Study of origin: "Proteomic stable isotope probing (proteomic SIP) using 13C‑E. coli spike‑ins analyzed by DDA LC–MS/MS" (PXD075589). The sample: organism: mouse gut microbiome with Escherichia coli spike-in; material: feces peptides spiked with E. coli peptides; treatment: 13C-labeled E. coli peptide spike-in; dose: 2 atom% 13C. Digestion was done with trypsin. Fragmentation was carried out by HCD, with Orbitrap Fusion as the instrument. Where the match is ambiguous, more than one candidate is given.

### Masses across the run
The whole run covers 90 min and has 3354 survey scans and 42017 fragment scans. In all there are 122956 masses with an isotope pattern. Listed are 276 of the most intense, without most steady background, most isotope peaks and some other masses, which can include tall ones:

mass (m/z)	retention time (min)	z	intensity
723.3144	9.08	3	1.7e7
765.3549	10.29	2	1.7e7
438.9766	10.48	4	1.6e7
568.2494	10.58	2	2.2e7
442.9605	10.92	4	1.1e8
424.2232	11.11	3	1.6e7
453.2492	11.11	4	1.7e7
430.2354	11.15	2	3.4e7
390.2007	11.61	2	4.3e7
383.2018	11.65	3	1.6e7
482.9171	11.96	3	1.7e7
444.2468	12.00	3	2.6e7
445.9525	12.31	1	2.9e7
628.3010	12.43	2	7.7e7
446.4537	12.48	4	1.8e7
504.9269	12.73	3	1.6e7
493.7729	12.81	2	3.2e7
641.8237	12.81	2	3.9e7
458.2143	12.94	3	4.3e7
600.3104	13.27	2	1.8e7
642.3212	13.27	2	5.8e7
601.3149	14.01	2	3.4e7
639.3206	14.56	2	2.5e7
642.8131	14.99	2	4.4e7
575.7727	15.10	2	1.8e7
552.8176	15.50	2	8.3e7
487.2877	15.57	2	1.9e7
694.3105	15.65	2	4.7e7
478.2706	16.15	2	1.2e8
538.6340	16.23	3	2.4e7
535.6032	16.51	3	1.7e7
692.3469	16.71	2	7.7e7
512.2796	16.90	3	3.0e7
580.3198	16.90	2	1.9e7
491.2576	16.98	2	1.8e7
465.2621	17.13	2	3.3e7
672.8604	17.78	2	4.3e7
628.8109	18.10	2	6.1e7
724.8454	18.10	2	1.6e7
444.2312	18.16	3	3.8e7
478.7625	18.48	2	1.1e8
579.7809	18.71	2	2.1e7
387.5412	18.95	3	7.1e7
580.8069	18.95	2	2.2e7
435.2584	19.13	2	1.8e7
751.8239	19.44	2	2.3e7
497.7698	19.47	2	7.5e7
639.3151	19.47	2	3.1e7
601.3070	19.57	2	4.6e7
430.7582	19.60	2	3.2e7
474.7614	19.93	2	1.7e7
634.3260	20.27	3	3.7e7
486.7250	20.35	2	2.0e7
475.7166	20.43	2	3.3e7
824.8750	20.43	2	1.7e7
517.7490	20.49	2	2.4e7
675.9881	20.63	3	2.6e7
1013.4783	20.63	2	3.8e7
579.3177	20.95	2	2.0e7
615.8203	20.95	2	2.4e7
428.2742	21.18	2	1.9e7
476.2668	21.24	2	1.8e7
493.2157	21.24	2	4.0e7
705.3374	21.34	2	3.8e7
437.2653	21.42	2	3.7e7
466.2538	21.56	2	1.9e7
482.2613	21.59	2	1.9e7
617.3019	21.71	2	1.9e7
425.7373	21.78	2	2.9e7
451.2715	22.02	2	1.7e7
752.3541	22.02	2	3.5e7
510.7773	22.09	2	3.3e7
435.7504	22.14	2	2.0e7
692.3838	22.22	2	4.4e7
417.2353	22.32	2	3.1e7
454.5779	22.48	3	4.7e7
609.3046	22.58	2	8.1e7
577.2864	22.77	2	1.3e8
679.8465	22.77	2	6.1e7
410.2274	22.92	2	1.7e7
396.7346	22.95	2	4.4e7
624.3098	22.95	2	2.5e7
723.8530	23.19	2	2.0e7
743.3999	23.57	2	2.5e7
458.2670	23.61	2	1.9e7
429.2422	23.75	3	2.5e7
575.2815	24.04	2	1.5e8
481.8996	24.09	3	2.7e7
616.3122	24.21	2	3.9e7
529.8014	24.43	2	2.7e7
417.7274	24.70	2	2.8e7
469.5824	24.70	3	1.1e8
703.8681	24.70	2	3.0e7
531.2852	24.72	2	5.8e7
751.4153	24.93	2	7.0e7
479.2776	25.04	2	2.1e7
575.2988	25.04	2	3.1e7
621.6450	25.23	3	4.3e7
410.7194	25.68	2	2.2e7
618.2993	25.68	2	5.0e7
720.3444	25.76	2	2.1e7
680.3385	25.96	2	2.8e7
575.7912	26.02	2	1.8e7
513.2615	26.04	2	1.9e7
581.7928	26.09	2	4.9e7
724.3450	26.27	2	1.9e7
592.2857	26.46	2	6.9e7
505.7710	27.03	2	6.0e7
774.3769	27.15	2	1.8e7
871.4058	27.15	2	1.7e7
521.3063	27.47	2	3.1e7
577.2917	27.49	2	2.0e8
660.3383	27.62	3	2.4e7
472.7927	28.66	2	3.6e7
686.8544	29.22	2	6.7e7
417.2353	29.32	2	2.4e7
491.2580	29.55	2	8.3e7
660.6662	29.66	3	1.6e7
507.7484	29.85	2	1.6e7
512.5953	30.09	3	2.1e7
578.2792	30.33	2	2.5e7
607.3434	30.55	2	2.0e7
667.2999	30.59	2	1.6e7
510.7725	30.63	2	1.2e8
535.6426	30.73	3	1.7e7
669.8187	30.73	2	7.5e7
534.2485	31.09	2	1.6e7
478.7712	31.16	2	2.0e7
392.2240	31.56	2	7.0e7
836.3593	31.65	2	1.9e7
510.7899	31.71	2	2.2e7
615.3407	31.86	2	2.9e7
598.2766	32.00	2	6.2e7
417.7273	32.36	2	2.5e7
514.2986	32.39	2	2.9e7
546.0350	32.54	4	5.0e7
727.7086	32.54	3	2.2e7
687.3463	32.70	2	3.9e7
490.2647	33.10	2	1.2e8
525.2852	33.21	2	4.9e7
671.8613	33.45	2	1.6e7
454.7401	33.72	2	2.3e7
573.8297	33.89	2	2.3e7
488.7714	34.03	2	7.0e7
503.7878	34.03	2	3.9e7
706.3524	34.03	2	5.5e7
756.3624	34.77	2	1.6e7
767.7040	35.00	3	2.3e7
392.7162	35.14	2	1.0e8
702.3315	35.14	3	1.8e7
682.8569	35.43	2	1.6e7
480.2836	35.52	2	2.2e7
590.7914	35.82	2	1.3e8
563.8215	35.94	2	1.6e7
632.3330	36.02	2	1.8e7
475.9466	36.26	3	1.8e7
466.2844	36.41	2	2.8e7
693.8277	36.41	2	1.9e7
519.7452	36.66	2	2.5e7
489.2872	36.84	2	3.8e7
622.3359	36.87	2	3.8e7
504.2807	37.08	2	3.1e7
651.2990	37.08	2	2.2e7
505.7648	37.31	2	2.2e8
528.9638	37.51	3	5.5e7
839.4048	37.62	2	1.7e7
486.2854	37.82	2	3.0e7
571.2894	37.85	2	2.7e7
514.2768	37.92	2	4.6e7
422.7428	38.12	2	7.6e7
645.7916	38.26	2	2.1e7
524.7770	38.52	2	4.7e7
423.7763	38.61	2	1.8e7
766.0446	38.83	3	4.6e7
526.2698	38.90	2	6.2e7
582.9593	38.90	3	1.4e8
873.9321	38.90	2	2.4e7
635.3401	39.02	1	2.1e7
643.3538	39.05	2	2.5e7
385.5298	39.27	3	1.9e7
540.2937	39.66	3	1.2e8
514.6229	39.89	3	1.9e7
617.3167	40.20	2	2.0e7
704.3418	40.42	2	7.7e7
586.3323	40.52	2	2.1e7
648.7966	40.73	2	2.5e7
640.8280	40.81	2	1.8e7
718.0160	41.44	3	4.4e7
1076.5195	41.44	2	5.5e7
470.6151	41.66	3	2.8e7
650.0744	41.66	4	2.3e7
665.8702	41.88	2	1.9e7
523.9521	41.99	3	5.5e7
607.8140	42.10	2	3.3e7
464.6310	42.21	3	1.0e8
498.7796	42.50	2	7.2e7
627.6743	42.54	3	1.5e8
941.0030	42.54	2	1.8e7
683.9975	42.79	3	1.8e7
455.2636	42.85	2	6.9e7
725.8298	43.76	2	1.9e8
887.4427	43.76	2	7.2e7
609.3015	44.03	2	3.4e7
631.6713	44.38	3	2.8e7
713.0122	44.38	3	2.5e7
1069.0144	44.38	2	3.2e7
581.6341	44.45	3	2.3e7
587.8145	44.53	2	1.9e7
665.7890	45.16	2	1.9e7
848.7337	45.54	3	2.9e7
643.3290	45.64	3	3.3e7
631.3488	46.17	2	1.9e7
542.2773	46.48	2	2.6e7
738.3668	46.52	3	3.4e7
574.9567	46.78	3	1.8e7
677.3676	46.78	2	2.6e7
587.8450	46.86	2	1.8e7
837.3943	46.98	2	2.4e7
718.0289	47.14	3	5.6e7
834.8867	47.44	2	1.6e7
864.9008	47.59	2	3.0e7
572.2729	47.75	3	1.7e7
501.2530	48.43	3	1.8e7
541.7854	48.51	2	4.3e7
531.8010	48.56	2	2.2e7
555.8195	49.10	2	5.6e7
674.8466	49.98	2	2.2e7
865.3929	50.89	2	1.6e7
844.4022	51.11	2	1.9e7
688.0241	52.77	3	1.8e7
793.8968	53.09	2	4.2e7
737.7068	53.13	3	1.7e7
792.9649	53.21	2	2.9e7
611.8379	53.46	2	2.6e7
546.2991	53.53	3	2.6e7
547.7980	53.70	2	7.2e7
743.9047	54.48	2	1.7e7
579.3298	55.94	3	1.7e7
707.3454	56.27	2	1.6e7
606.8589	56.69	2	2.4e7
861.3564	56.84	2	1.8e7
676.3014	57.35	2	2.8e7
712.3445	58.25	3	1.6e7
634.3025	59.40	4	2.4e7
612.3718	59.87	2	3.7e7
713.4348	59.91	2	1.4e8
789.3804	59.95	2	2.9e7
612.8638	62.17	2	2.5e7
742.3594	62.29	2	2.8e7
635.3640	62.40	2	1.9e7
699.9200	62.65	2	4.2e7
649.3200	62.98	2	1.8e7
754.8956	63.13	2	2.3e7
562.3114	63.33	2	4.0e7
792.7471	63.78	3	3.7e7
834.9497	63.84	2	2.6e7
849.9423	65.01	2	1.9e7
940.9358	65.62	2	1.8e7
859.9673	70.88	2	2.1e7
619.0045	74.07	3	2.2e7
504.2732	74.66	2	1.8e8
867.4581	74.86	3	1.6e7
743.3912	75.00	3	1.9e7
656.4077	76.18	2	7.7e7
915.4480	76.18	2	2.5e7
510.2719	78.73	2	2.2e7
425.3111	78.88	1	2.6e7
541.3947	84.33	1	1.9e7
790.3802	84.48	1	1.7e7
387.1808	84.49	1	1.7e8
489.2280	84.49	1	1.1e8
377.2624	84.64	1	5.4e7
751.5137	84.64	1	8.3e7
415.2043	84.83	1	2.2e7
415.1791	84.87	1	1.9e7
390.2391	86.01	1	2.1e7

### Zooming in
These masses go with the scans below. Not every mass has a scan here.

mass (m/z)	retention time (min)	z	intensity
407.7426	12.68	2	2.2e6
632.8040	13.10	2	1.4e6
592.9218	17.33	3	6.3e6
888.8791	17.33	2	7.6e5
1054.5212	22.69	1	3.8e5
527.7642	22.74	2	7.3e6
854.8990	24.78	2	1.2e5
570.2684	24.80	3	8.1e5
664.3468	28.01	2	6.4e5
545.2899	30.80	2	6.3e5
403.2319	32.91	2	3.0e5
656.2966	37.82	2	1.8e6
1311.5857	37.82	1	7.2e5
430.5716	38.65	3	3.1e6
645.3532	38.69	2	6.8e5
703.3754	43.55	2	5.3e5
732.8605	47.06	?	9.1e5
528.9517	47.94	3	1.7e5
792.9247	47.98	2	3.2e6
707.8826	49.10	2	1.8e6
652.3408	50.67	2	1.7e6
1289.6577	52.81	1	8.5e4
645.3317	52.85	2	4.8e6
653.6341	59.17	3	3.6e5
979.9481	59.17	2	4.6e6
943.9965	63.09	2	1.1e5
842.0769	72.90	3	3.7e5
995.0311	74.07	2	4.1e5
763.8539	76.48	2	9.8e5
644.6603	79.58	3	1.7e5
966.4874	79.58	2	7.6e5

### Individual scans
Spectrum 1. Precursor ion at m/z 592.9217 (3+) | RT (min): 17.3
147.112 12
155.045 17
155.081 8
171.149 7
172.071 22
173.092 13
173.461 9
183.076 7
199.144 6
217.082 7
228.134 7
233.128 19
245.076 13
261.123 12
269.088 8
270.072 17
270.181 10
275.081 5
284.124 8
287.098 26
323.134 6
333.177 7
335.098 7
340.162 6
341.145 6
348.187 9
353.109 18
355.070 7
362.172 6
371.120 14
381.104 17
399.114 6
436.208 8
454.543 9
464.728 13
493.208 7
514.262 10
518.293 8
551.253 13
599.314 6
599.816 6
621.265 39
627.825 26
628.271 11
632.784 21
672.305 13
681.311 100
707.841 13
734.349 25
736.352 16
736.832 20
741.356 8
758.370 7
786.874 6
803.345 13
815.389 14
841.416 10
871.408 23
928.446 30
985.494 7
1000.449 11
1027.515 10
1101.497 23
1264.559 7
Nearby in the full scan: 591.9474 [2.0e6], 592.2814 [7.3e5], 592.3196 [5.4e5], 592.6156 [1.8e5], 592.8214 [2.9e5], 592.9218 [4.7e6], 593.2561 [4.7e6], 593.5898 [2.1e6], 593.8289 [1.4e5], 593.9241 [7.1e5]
ID: GNDEPYTEHIGAC(cam)GEK [99%]
Explained peaks:
| m/z | ion |
|---|---|
| 147.112 | y1 |
| 155.045 | b2-NH3 |
| 172.071 | b2 |
| 217.082 | internal DE-CO |
| 233.128 | internal PY-CO |
| 245.076 | internal DE |
| 261.123 | internal PY |
| 269.088 | b3-H2O |
| 270.072 | b3-NH3 |
| 287.098 | b3 |
| 333.177 | y3 |
| 362.172 | internal PYT |
| 399.114 | b4-NH3 |
| 436.208 | y8(2+) |
| 493.208 | y4 |
| 551.253 | y10(2+) |
| 621.265 | y6 |
| 628.271 | internal PYTEH |
| 632.784 | y11(2+) |
| 672.305 | y12-H2O(2+) |
| 681.311 | y12(2+) |
| 734.349 | y7 |
| 736.832 | y13-H2O(2+) |
| 741.356 | internal PYTEHI |
| 803.345 | y14(2+) |
| 871.408 | y8 |
| 1000.449 | y9 |
| 1101.497 | y10 |
| 1264.559 | y11 |

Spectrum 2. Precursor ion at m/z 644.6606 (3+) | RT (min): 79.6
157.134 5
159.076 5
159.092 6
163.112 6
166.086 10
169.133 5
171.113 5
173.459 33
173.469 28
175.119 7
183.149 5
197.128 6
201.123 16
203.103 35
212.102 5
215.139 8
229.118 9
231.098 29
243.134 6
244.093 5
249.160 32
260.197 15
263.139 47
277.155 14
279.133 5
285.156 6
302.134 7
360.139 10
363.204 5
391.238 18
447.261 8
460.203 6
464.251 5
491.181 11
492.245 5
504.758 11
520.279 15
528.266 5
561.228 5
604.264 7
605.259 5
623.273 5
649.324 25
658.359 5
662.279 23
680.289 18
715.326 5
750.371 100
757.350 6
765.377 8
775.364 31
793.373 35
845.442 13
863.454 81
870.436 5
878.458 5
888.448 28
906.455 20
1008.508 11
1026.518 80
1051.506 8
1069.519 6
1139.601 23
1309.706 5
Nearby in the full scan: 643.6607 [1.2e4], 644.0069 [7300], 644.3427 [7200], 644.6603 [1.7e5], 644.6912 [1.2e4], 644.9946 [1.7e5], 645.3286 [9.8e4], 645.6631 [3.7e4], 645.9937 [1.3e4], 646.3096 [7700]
ID: no peptide assigned

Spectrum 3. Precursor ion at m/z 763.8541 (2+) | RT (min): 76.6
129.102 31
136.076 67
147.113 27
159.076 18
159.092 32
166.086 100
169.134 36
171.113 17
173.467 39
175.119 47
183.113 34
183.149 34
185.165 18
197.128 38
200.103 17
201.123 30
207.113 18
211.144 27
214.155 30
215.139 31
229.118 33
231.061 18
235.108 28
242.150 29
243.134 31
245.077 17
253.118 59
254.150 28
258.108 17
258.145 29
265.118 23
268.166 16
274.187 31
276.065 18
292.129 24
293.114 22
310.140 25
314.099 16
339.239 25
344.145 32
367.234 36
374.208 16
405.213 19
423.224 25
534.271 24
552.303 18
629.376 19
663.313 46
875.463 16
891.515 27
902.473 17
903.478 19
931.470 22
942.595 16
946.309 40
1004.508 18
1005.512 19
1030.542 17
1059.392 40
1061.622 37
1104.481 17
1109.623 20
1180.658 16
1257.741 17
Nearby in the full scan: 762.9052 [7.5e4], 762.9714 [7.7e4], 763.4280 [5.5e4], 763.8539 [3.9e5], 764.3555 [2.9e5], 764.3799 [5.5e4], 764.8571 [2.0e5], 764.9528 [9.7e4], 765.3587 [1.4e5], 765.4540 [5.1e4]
ID: YEEDNSPLGVIGSF [85%]
Explained peaks:
| m/z | ion |
|---|---|
| 136.076 | imm. Y |
| 166.086 | y1 |
| 235.108 | y2-H2O |
| 253.118 | y2 |
| 258.145 | internal IGS |
| 265.118 | a2 |
| 268.166 | internal PLG |
| 292.129 | y3-H2O |
| 293.114 | b2 |
| 310.140 | y3 |
| 367.234 | internal PLGV |
| 405.213 | y4-H2O |
| 423.224 | y4 |
| 1104.481 | b10 |

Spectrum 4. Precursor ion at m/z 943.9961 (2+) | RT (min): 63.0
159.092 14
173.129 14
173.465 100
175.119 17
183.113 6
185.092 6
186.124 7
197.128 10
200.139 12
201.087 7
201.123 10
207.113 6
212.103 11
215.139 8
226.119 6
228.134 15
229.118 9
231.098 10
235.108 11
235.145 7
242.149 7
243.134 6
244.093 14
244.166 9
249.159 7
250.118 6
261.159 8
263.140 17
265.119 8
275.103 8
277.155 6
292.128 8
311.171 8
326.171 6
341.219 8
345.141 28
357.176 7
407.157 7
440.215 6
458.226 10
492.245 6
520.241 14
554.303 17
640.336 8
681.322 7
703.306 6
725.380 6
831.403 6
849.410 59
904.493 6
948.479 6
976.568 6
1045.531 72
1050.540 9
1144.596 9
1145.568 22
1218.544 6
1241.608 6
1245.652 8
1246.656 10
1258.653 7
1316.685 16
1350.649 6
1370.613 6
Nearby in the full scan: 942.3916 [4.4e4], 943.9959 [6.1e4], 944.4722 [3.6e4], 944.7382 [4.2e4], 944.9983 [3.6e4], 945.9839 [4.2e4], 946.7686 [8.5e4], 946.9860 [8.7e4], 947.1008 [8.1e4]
ID: TENLLATVPVPAGTNFDK [99%]
Explained peaks:
| m/z | ion |
|---|---|
| 226.119 | internal PAG |
| 231.098 | b2 |
| 341.219 | internal NLL |
| 345.141 | b3 |
| 357.176 | internal ENL |
| 440.215 | b4-H2O |
| 458.226 | b4 |
| 681.322 | y6 |
| 725.380 | b7-H2O |
| 831.403 | y8-H2O |
| 849.410 | y8 |
| 948.479 | y9 |
| 1045.531 | y10 |
| 1144.596 | y11 |
| 1245.652 | y12 |
| 1246.656 | y12 M+1 |
| 1316.685 | y13 |

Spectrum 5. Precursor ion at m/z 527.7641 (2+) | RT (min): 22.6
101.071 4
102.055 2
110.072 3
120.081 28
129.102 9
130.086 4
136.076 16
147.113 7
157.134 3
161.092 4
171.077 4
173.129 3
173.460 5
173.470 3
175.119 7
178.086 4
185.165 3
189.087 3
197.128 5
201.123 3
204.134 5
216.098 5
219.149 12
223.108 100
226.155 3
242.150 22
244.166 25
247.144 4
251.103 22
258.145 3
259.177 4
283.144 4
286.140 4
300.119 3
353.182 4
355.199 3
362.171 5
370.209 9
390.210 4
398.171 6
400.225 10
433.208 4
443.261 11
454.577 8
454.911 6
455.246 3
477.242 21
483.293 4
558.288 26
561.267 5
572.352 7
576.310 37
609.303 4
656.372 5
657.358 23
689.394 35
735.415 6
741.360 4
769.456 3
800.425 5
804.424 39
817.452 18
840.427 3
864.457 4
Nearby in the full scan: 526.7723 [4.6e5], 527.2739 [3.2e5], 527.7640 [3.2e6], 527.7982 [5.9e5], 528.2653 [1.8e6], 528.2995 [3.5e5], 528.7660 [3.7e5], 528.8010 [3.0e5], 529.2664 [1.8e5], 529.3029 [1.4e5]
ID: SYFVDAQPK [99%]
Explained peaks:
| m/z | ion |
|---|---|
| 101.071 | imm. Q |
| 120.081 | imm. F |
| 129.102 | y1-H2O |
| 130.086 | y1-NH3 |
| 136.076 | imm. Y |
| 147.113 | y1 |
| 219.149 | internal FV-CO |
| 223.108 | a2 |
| 226.155 | y2-H2O |
| 244.166 | y2 |
| 247.144 | internal FV |
| 251.103 | b2 |
| 286.140 | internal VDA |
| 355.199 | y3-NH3 |
| 362.171 | internal FVD |
| 398.171 | b3 |
| 433.208 | internal FVDA |
| 443.261 | y4 |
| 558.288 | y5 |
| 657.358 | y6 |
| 804.424 | y7 |

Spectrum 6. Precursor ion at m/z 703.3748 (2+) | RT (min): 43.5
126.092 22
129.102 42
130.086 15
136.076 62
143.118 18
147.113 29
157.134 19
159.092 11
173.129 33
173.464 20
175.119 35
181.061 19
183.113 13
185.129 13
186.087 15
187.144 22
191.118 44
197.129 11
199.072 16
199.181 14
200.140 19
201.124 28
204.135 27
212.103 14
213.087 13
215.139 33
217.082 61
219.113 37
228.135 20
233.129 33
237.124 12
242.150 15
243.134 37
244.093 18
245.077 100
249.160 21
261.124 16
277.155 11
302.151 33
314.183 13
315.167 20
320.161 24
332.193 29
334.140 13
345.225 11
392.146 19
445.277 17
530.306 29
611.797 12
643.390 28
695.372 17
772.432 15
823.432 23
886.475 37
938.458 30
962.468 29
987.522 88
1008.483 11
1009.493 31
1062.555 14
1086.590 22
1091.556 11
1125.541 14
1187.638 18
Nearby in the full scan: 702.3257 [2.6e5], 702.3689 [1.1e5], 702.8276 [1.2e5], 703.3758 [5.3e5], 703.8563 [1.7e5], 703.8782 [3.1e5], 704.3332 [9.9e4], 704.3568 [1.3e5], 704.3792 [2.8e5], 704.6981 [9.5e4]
ID: FATVTNELGQGLR [99%]
Explained peaks:
| m/z | ion |
|---|---|
| 175.119 | y1 |
| 191.118 | a2 |
| 219.113 | b2 |
| 302.151 | b3-H2O |
| 315.167 | internal VTN |
| 320.161 | b3 |
| 345.225 | y3 |
| 530.306 | y5 |
| 643.390 | y6 |
| 772.432 | y7 |
| 886.475 | y8 |
| 987.522 | y9 |
| 1086.590 | y10 |
| 1187.638 | y11 |

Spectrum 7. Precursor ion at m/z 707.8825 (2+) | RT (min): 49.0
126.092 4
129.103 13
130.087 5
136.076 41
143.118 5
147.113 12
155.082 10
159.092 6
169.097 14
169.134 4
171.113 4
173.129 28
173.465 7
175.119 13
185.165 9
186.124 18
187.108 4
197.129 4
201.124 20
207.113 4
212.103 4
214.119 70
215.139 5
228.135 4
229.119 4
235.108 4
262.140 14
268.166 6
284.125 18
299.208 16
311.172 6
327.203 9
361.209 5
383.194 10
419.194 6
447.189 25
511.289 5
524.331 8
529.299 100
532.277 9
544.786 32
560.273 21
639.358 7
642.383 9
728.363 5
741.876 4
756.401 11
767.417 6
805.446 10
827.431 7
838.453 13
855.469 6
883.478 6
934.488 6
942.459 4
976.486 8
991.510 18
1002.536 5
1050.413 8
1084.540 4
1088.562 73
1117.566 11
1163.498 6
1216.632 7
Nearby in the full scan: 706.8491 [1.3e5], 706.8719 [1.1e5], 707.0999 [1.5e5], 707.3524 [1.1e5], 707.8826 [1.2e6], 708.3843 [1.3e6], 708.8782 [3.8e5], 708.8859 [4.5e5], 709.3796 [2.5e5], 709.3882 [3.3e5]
ID: GGVIPGEYIPAVDK [99%]
Explained peaks:
| m/z | ion |
|---|---|
| 129.103 | y1-H2O |
| 130.087 | y1-NH3 |
| 136.076 | imm. Y |
| 143.118 | internal AV-CO |
| 147.113 | y1 |
| 155.082 | internal PG |
| 169.097 | internal PA |
| 171.113 | internal AV |
| 186.124 | a3 |
| 214.119 | b3 |
| 262.140 | y2 |
| 268.166 | internal IPG |
| 284.125 | internal PGE |
| 299.208 | a4 |
| 327.203 | b4 |
| 361.209 | y3 |
| 383.194 | internal PAVD |
| 447.189 | internal PGEY |
| 511.289 | y5-H2O |
| 529.299 | y5 |
| 544.786 | y10(2+) |
| 560.273 | internal PGEYI |
| 642.383 | y6 |
| 805.446 | y7 |
| 934.488 | y8 |
| 991.510 | y9 |
| 1088.562 | y10 |
Likely co-fragmented peptide: SIVDFVTSHGNIK (2+, m/z 708.88): b2 201.124, y7 756.401, y8 855.469, y9 1002.536, y10 1117.566, y11 1216.632

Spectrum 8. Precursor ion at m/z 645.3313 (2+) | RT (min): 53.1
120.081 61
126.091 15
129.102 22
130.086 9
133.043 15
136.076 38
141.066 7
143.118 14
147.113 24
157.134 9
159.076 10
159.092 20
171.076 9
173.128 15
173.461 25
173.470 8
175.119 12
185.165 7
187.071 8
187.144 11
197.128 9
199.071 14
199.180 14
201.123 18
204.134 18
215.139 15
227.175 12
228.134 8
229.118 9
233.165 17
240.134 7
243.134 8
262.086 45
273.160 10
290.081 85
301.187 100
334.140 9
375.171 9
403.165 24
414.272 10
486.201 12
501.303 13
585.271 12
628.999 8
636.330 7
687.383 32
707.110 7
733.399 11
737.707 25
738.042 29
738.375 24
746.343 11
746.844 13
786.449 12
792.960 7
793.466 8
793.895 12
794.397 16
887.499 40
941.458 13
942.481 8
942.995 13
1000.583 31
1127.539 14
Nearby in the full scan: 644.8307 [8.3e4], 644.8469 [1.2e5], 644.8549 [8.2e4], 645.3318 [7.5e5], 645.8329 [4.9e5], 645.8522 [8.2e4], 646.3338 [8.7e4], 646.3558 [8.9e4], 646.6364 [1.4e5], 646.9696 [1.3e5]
ID: C(cam)EITVWSLPGK [99%]
Explained peaks:
| m/z | ion |
|---|---|
| 129.102 | y1-H2O |
| 130.086 | y1-NH3 |
| 133.043 | a1 |
| 147.113 | y1 |
| 159.092 | imm. W |
| 173.128 | internal TV-CO |
| 187.144 | internal IT-CO |
| 197.128 | internal IT-H2O |
| 201.123 | internal TV |
| 204.134 | y2 |
| 215.139 | internal IT |
| 243.134 | internal EI |
| 262.086 | a2 |
| 290.081 | b2 |
| 301.187 | y3 |
| 375.171 | a3 |
| 403.165 | b3 |
| 414.272 | y4 |
| 486.201 | b4-H2O |
| 501.303 | y5 |
| 585.271 | b5-H2O |
| 636.330 | p-H2O(2+) |
| 687.383 | y6 |
| 786.449 | y7 |
| 887.499 | y8 |
| 1000.583 | y9 |

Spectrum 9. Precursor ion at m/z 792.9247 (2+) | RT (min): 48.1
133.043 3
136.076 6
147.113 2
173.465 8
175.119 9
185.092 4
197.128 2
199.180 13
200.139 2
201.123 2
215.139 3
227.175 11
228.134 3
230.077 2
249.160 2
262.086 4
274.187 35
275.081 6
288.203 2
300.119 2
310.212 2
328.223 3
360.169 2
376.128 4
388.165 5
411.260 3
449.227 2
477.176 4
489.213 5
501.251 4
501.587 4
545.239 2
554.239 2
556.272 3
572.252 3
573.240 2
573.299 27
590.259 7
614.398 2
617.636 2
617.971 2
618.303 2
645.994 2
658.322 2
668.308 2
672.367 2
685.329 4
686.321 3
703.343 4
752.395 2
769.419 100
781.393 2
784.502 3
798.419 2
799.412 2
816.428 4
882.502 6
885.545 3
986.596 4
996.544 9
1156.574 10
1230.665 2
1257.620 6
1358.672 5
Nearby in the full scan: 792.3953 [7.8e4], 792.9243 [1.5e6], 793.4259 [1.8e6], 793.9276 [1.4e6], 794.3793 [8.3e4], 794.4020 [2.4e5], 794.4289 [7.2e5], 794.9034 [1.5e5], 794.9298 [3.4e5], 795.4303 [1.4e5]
ID: LLTTC(cam)NIPVPSDVR [99%]
Explained peaks:
| m/z | ion |
|---|---|
| 133.043 | imm. C(cam) |
| 175.119 | y1 |
| 185.092 | internal PS |
| 197.128 | internal PV |
| 199.180 | a2 |
| 200.139 | internal NI-CO |
| 215.139 | internal LT |
| 227.175 | b2 |
| 228.134 | internal NI |
| 262.086 | internal TC(cam) |
| 274.187 | y2 |
| 275.081 | internal C(cam)N |
| 300.119 | internal PSD |
| 310.212 | b3-H2O |
| 328.223 | b3 |
| 376.128 | internal TC(cam)N |
| 388.165 | internal C(cam)NI |
| 411.260 | b4-H2O |
| 477.176 | internal TTC(cam)N |
| 489.213 | internal TC(cam)NI |
| 556.272 | y5-NH3 |
| 573.299 | y5 |
| 672.367 | y6 |
| 685.329 | b6-H2O |
| 686.321 | b6-NH3 |
| 703.343 | b6 |
| 752.395 | y7-NH3 |
| 769.419 | y7 |
| 798.419 | b7-H2O |
| 816.428 | b7 |
| 882.502 | y8 |
| 996.544 | y9 |
| 1156.574 | y10 |
| 1257.620 | y11 |
| 1358.672 | y12 |

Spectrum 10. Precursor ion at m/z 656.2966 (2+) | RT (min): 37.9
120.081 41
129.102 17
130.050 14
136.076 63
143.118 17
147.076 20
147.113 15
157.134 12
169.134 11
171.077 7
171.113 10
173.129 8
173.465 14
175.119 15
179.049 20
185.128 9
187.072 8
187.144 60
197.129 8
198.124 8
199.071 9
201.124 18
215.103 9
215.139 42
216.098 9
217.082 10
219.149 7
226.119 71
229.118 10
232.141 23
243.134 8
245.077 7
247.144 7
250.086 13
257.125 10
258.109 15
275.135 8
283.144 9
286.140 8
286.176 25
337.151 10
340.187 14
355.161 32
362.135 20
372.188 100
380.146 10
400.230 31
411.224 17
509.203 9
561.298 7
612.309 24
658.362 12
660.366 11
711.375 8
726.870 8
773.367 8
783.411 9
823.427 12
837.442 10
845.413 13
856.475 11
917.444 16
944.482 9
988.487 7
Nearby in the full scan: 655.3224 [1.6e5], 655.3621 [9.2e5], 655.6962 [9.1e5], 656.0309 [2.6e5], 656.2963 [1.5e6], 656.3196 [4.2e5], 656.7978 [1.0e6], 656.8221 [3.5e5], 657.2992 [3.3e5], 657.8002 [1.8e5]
ID: ESYFVDAQPQQ [99%]
Explained peaks:
| m/z | ion |
|---|---|
| 120.081 | imm. F |
| 130.050 | y1-NH3 |
| 136.076 | imm. Y |
| 147.076 | y1 |
| 199.071 | b2-H2O |
| 217.082 | b2 |
| 257.125 | y2-H2O |
| 258.109 | y2-NH3 |
| 275.135 | y2 |
| 286.140 | internal VDA |
| 355.161 | y3-NH3 |
| 362.135 | b3-H2O |
| 372.188 | y3 |
| 380.146 | b3 |
| 509.203 | b4-H2O |

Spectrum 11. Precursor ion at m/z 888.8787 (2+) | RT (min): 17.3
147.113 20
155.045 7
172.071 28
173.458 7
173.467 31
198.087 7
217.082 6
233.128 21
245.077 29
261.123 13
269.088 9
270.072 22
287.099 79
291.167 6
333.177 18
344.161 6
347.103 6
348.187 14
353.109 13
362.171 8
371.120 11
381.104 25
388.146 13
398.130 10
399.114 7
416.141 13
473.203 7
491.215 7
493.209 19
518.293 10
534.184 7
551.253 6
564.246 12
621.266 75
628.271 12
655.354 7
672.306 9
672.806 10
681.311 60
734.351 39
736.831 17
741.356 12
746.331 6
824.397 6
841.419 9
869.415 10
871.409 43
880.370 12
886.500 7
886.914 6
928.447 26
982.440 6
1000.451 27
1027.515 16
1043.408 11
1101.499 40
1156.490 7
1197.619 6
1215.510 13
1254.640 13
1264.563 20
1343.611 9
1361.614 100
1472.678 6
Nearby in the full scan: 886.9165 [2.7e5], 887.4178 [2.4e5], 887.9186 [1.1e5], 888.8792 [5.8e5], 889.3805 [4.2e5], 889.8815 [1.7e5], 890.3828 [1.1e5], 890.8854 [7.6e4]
Same neutral mass as scan 1, at another charge and at about the same time. The peaks in common include scan 1's y6, y7, y8, y9, y10, y10(2+), y11 and y12(2+).
ID: GNDEPYTEHIGAC(cam)GEK [99%]
Explained peaks:
| m/z | ion |
|---|---|
| 147.113 | y1 |
| 155.045 | b2-NH3 |
| 172.071 | b2 |
| 217.082 | internal DE-CO |
| 233.128 | internal PY-CO |
| 245.077 | internal DE |
| 261.123 | internal PY |
| 269.088 | b3-H2O |
| 270.072 | b3-NH3 |
| 287.099 | b3 |
| 333.177 | y3 |
| 344.161 | internal PYT-H2O |
| 347.103 | internal C(cam)GE |
| 362.171 | internal PYT |
| 388.146 | a4 |
| 398.130 | b4-H2O |
| 399.114 | b4-NH3 |
| 416.141 | b4 |
| 491.215 | internal EPYT |
| 493.209 | y4 |
| 551.253 | y10(2+) |
| 564.246 | y5 |
| 621.266 | y6 |
| 628.271 | internal PYTEH |
| 672.306 | y12-H2O(2+) |
| 672.806 | y12-H2O(2+) M+1 |
| 681.311 | y12(2+) |
| 734.351 | y7 |
| 736.831 | y13-H2O(2+) |
| 741.356 | internal PYTEHI |
| 871.409 | y8 |
| 880.370 | p-NH3(2+) |
| 982.440 | y9-H2O |
| 1000.451 | y9 |
| 1043.408 | b9 |
| 1101.499 | y10 |
| 1156.490 | b10 |
| 1264.563 | y11 |
| 1343.611 | y12-H2O |
| 1361.614 | y12 |

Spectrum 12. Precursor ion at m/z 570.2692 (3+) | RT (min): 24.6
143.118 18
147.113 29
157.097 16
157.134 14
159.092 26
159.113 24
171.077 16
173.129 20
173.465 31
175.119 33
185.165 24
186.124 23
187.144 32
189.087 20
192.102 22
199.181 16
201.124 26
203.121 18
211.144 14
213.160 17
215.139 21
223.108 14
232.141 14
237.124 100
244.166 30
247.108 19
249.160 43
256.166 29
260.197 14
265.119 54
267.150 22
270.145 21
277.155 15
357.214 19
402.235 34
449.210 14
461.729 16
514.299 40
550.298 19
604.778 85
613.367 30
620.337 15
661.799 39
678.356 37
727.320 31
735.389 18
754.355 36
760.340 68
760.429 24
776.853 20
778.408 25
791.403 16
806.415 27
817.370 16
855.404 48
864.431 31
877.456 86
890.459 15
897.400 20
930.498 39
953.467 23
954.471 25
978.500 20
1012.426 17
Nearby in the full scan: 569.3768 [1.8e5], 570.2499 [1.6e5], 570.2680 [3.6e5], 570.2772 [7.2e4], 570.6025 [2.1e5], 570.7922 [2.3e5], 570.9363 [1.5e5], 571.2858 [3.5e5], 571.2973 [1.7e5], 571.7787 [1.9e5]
ID: GVVMNPVDHPMGGGEGR [99%]
Explained peaks:
| m/z | ion |
|---|---|
| 157.097 | b2 |
| 175.119 | y1 |
| 232.141 | y2 |
| 256.166 | b3 |
| 604.778 | y12(2+) |
| 661.799 | y13(2+) |
| 727.320 | y14(2+) |
| 760.340 | y8 |
| 776.853 | y15(2+) |
| 897.400 | y9 |
| 1012.426 | y10 |

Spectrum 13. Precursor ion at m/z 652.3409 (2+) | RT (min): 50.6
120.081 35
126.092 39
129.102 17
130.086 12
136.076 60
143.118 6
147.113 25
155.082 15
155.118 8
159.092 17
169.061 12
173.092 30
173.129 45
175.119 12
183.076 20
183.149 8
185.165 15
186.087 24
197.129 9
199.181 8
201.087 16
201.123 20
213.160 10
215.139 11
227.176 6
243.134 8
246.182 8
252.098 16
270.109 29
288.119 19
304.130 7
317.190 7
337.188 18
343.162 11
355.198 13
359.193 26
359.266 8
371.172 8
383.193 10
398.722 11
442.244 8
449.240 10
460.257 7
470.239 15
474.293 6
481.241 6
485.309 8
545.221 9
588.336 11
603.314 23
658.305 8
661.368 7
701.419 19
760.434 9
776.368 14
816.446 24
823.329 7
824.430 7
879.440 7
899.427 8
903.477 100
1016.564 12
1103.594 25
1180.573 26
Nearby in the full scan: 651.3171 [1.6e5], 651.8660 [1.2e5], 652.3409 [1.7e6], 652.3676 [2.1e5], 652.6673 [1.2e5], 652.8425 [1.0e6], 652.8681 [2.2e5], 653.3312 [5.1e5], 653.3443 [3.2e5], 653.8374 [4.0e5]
ID: EASISDLNDLVK [99%]
Explained peaks:
| m/z | ion |
|---|---|
| 129.102 | y1-H2O |
| 130.086 | y1-NH3 |
| 147.113 | y1 |
| 173.092 | a2 |
| 183.076 | b2-H2O |
| 201.087 | b2 |
| 246.182 | y2 |
| 270.109 | b3-H2O |
| 288.119 | b3 |
| 343.162 | internal DLN |
| 359.193 | internal ASIS |
| 359.266 | y3 |
| 383.193 | b4-H2O |
| 474.293 | y4 |
| 588.336 | y5 |
| 701.419 | y6 |
| 816.446 | y7 |
| 903.477 | y8 |
| 1016.564 | y9 |
| 1103.594 | y10 |

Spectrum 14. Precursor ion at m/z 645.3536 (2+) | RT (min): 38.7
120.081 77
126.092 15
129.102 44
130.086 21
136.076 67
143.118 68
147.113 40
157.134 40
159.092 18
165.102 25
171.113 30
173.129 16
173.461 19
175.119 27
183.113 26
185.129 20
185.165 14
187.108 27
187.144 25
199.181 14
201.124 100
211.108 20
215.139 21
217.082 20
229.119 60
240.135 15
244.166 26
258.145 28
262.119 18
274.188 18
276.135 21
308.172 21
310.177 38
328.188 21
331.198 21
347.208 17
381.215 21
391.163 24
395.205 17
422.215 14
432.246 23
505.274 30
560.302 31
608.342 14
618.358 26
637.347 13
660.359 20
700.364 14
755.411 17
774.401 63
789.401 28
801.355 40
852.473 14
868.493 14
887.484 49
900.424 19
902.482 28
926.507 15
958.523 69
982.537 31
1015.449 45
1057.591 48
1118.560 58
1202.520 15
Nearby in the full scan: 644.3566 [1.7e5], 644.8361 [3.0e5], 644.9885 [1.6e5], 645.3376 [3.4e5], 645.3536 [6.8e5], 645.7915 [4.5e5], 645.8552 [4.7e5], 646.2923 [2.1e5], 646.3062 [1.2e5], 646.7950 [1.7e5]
ID: LGHNLFGLYQK [99%]
Explained peaks:
| m/z | ion |
|---|---|
| 120.081 | imm. F |
| 129.102 | y1-H2O |
| 130.086 | y1-NH3 |
| 136.076 | imm. Y |
| 143.118 | a2 |
| 147.113 | y1 |
| 171.113 | b2 |
| 258.145 | y2-NH3 |
| 308.172 | b3 |
| 422.215 | b4 |
| 560.302 | y9(2+) |
| 608.342 | y5 |
| 755.411 | y6 |
| 852.473 | b8 |
| 868.493 | y7 |
| 982.537 | y8 |
Likely co-fragmented peptide: FQDVGSFDYGR (2+, m/z 645.79): y1 175.119, b2 276.135, b3 391.163, y3 395.205, y7 801.355, y8 900.424, y9 1015.449

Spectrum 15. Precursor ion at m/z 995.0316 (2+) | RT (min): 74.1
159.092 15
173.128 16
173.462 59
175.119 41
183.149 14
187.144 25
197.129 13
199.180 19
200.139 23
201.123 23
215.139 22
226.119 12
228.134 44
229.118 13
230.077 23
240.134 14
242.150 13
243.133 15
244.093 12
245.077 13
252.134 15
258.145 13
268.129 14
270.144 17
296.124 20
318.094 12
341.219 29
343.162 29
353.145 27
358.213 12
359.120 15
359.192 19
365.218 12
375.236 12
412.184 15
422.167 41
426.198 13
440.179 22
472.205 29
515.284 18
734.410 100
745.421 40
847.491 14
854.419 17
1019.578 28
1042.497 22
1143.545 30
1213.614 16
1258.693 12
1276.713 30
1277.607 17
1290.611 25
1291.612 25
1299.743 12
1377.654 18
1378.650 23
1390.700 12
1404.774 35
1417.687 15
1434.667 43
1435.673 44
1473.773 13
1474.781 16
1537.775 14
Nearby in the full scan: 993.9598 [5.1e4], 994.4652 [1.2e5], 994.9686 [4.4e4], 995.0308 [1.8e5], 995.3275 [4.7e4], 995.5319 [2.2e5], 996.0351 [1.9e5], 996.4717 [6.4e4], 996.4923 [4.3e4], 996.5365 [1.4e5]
ID: LNDELGAGSITALPFIETK [90%]
Explained peaks:
| m/z | ion |
|---|---|
| 200.139 | a2 |
| 228.134 | b2 |
| 240.134 | internal GSI-H2O |
| 242.150 | internal LGA |
| 258.145 | internal GSI |
| 343.162 | b3 |
| 358.213 | internal LPF |
| 359.120 | internal NDE |
| 359.192 | y3-H2O |
| 472.205 | b4 |
| 734.410 | y6 |
| 847.491 | y7 |
| 1019.578 | y9 |
| 1276.713 | y12 |
| 1404.774 | y14 |

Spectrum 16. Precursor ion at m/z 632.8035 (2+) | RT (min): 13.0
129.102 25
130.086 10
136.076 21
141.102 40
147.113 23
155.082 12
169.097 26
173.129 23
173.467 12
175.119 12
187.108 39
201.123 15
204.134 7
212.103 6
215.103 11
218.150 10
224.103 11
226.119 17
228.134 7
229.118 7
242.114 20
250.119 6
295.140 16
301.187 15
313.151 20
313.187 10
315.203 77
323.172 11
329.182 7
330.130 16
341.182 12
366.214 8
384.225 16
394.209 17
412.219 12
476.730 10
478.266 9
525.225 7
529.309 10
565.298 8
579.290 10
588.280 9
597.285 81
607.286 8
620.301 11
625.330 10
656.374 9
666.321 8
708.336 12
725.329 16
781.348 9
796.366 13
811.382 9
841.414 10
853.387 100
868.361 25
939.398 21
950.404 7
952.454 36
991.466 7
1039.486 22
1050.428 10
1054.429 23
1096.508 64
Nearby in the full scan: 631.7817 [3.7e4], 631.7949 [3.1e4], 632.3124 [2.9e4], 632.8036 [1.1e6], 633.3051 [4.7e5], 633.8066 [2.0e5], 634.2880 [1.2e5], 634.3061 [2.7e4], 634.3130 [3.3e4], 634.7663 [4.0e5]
ID: APGSVGAC(cam)SYPAK [99%]
Explained peaks:
| m/z | ion |
|---|---|
| 129.102 | y1-H2O |
| 130.086 | y1-NH3 |
| 136.076 | imm. Y |
| 141.102 | a2 |
| 147.113 | y1 |
| 155.082 | internal PG |
| 169.097 | b2 |
| 187.108 | internal SV |
| 201.123 | y2-NH3 |
| 218.150 | y2 |
| 224.103 | internal PGS-H2O |
| 226.119 | b3 |
| 228.134 | internal VGA |
| 242.114 | internal PGS |
| 295.140 | b4-H2O |
| 313.151 | b4 |
| 315.203 | y3 |
| 341.182 | internal PGSV |
| 384.225 | a5 |
| 394.209 | b5-H2O |
| 412.219 | b5 |
| 476.730 | y9(2+) |
| 478.266 | y4 |
| 565.298 | y5 |
| 588.280 | y12-H2O(2+) |
| 597.285 | y12(2+) |
| 725.329 | y6 |
| 796.366 | y7 |
| 853.387 | y8 |
| 950.404 | b10 |
| 952.454 | y9 |
| 1039.486 | y10 |
| 1096.508 | y11 |

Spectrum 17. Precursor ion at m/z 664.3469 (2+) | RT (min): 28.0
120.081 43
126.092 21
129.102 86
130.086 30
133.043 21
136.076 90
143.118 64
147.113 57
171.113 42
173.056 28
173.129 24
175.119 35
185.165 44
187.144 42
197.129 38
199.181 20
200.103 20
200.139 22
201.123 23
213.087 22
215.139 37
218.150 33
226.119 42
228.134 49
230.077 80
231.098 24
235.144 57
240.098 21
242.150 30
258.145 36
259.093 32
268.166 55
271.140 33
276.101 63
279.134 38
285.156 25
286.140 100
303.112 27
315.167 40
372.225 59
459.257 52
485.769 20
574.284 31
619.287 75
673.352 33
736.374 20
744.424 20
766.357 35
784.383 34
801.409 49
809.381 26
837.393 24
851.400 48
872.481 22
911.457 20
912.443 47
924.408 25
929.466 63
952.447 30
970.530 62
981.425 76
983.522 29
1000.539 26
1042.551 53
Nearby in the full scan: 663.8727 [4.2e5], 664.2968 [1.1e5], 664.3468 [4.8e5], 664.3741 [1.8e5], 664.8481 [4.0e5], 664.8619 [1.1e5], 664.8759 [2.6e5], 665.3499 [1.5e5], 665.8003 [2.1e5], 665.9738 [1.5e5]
ID: EGVLQQVDSPQK [99%]
Explained peaks:
| m/z | ion |
|---|---|
| 129.102 | y1-H2O |
| 130.086 | y1-NH3 |
| 147.113 | y1 |
| 258.145 | a3 |
| 286.140 | b3 |
| 372.225 | y3 |
| 459.257 | y4 |
| 574.284 | y5 |
| 673.352 | y6 |
| 784.383 | y7-NH3 |
| 801.409 | y7 |
| 911.457 | y8-H2O |
| 912.443 | y8-NH3 |
| 929.466 | y8 |
| 1042.551 | y9 |

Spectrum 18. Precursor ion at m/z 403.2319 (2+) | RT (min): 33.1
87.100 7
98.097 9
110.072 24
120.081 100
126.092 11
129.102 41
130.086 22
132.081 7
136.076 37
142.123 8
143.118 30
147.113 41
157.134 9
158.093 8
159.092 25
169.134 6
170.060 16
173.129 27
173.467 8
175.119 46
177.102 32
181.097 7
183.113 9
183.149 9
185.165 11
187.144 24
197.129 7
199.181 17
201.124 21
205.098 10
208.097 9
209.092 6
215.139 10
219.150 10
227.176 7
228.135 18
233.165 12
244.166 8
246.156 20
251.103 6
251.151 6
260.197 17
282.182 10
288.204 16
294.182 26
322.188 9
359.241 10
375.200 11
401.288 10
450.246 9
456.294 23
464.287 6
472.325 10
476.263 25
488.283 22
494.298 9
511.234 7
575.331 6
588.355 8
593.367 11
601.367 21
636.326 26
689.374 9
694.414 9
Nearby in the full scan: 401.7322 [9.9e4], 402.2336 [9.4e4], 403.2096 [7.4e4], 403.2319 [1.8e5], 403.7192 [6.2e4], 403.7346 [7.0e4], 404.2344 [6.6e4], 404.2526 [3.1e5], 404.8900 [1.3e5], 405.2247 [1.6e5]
ID: FGLNNIK [30%] / GFLLEAR [20%]
More than one sequence is compatible with the scan.
Explained peaks (top candidate):
| m/z | ion |
|---|---|
| 120.081 | imm. F |
| 129.102 | y1-H2O |
| 130.086 | y1-NH3 |
| 147.113 | y1 |
| 177.102 | a2 |
| 205.098 | b2 |
| 260.197 | y2 |
| 488.283 | y4 |
| 601.367 | y5 |

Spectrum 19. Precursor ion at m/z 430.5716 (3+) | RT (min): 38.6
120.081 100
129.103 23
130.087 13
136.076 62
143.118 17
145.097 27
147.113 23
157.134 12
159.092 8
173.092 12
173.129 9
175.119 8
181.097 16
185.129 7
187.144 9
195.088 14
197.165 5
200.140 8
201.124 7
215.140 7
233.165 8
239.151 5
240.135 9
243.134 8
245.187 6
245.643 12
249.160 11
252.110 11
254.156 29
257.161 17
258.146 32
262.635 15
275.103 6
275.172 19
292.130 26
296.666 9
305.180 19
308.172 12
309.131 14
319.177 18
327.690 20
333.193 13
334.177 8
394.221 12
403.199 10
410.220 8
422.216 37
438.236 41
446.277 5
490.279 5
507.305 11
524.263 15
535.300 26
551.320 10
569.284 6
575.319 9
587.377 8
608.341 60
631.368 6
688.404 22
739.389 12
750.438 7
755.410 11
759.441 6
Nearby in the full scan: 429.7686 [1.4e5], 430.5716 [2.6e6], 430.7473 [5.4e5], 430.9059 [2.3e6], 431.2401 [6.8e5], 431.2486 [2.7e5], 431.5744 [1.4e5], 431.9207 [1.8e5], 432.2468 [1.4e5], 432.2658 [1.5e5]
Same neutral mass as scan 14, at another charge and at about the same time. The peaks in common include scan 14's b3, b4, y1, y5 and y6.
ID: LGHNLFGLYQK [99%]
Explained peaks:
| m/z | ion |
|---|---|
| 120.081 | imm. F |
| 129.103 | y1-H2O |
| 130.087 | y1-NH3 |
| 136.076 | imm. Y |
| 143.118 | a2 |
| 147.113 | y1 |
| 195.088 | internal GH |
| 252.110 | internal HN |
| 257.161 | y2-H2O |
| 258.146 | y2-NH3 |
| 275.172 | y2 |
| 292.130 | internal YQ |
| 308.172 | b3 |
| 309.131 | internal GHN |
| 334.177 | internal GLY |
| 394.221 | a4 |
| 422.216 | b4 |
| 438.236 | y3 |
| 507.305 | a5 |
| 535.300 | b5 |
| 551.320 | y4 |
| 608.341 | y5 |
| 739.389 | b7 |
| 755.410 | y6 |

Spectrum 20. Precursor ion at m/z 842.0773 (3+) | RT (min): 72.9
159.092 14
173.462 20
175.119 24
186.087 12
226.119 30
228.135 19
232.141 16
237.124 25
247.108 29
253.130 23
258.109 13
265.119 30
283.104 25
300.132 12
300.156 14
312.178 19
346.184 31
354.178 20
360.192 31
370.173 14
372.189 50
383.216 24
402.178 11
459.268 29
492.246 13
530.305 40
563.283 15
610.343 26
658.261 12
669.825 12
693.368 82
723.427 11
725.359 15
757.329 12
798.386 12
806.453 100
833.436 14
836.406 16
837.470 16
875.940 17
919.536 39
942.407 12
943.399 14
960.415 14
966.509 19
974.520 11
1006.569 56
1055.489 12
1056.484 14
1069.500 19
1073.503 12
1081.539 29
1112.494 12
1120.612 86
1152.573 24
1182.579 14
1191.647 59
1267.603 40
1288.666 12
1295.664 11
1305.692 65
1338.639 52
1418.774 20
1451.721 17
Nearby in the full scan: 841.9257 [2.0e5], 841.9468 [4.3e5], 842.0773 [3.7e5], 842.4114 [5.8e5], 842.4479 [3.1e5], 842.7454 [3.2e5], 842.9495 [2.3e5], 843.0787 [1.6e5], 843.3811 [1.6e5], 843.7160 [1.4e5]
ID: QGNFNNVDALLADADENINLAHR [99%]
Explained peaks:
| m/z | ion |
|---|---|
| 175.119 | y1 |
| 186.087 | b2 |
| 258.109 | internal ADA |
| 283.104 | b3-NH3 |
| 300.132 | b3 |
| 300.156 | internal DAL |
| 312.178 | y2 |
| 383.216 | y3 |
| 610.343 | y5 |
| 658.261 | b6-NH3 |
| 669.825 | y12(2+) |
| 723.427 | y6 |
| 757.329 | b7-NH3 |
| 836.406 | p-NH3(3+) |
| 837.470 | y7 |
| 875.940 | y16(2+) |
| 942.407 | b9-H2O |
| 943.399 | b9-NH3 |
| 960.415 | b9 |
| 966.509 | y8 |
| 1055.489 | b10-H2O |
| 1056.484 | b10-NH3 |
| 1073.503 | b10 |
| 1081.539 | y9 |
| 1152.573 | y10 |
| 1267.603 | y11 |
| 1338.639 | y12 |
| 1451.721 | y13 |

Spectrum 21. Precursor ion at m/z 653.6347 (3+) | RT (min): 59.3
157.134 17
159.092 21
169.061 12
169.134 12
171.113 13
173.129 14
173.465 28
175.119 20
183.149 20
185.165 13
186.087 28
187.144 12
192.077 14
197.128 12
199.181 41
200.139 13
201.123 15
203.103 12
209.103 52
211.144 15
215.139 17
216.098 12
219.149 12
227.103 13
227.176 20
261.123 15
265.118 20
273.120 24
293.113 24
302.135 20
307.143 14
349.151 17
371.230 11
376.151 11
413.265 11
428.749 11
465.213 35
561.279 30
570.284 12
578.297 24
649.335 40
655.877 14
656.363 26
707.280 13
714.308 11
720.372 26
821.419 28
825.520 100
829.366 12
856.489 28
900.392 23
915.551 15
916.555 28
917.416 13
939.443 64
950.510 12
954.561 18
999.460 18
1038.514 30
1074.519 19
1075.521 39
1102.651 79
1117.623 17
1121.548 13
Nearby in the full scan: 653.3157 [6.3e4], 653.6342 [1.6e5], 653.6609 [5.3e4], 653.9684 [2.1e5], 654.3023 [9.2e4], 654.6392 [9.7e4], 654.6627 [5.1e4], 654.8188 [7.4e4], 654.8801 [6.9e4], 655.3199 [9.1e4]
ID: YEGNWGPLVNPESQQGSP [90%]
Explained peaks:
| m/z | ion |
|---|---|
| 159.092 | imm. W |
| 203.103 | y2 |
| 265.118 | a2 |
| 293.113 | b2 |
| 707.280 | b6 |
| 714.308 | y7-H2O |
| 829.366 | y8 |
| 900.392 | b8-NH3 |
| 917.416 | b8 |
| 999.460 | b9-NH3 |

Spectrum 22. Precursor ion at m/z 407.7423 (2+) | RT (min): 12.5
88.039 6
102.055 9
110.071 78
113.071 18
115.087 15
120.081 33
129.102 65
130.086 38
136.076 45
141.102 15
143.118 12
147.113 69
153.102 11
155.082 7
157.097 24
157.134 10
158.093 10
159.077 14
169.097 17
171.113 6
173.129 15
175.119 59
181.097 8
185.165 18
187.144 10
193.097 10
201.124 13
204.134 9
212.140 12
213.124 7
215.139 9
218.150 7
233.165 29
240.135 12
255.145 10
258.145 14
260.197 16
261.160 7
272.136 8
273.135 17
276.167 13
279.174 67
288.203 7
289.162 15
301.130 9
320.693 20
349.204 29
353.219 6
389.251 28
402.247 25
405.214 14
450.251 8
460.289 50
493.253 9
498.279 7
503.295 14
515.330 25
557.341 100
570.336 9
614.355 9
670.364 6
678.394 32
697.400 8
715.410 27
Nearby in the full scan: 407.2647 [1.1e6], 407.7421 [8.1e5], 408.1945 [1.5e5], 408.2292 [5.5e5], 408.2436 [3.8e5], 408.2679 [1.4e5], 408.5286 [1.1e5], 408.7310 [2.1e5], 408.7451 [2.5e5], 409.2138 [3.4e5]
ID: VGTPAITR [98%]
Explained peaks:
| m/z | ion |
|---|---|
| 129.102 | a2 |
| 157.097 | b2 |
| 158.093 | y1-NH3 |
| 175.119 | y1 |
| 240.135 | b3-H2O |
| 258.145 | b3 |
| 276.167 | y2 |
| 279.174 | y5(2+) |
| 320.693 | y6-H2O(2+) |
| 349.204 | y7-H2O(2+) |
| 389.251 | y3 |
| 460.289 | y4 |
| 557.341 | y5 |
| 697.400 | y7-H2O |
| 715.410 | y7 |

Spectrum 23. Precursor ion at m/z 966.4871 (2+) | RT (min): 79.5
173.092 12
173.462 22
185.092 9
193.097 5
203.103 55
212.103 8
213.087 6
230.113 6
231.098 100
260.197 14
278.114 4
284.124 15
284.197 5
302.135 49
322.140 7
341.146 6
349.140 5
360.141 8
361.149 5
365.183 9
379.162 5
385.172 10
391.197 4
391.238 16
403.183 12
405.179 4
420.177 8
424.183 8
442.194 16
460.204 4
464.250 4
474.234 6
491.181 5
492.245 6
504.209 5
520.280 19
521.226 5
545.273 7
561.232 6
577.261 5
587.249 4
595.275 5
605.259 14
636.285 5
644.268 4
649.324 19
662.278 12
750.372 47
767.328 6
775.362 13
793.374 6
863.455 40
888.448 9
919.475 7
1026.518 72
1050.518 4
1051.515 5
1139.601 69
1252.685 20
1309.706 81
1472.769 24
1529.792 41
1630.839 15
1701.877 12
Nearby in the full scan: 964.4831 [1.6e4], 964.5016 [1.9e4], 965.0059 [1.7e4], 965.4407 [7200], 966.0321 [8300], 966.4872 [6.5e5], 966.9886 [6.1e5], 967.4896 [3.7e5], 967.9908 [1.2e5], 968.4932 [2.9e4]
ID: not identified

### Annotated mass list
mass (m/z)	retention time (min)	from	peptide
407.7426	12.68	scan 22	VGTPAITR
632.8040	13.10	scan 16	APGSVGAC(cam)SYPAK
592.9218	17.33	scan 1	GNDEPYTEHIGAC(cam)GEK
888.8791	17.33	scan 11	GNDEPYTEHIGAC(cam)GEK
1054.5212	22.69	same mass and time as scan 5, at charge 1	SYFVDAQPK
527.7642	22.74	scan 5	SYFVDAQPK
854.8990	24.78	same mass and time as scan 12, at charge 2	GVVMNPVDHPMGGGEGR
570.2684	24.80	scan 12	GVVMNPVDHPMGGGEGR
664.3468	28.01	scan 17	EGVLQQVDSPQK
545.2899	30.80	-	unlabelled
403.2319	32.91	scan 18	FGLNNIK (only a guess)
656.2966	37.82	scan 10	ESYFVDAQPQQ
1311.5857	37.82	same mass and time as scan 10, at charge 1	ESYFVDAQPQQ
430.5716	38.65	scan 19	LGHNLFGLYQK
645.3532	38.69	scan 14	LGHNLFGLYQK
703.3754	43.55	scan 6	FATVTNELGQGLR
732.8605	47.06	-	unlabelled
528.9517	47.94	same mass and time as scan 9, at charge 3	LLTTC(cam)NIPVPSDVR
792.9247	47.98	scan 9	LLTTC(cam)NIPVPSDVR
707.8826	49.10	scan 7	GGVIPGEYIPAVDK
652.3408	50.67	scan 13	EASISDLNDLVK
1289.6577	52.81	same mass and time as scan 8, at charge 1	C(cam)EITVWSLPGK
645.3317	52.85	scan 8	C(cam)EITVWSLPGK
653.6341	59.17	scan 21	YEGNWGPLVNPESQQGSP
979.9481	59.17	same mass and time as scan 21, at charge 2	YEGNWGPLVNPESQQGSP
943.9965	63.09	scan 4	TENLLATVPVPAGTNFDK
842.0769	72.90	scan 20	QGNFNNVDALLADADENINLAHR
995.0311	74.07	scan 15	LNDELGAGSITALPFIETK
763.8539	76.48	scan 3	YEEDNSPLGVIGSF
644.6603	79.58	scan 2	unlabelled
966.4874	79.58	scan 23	unlabelled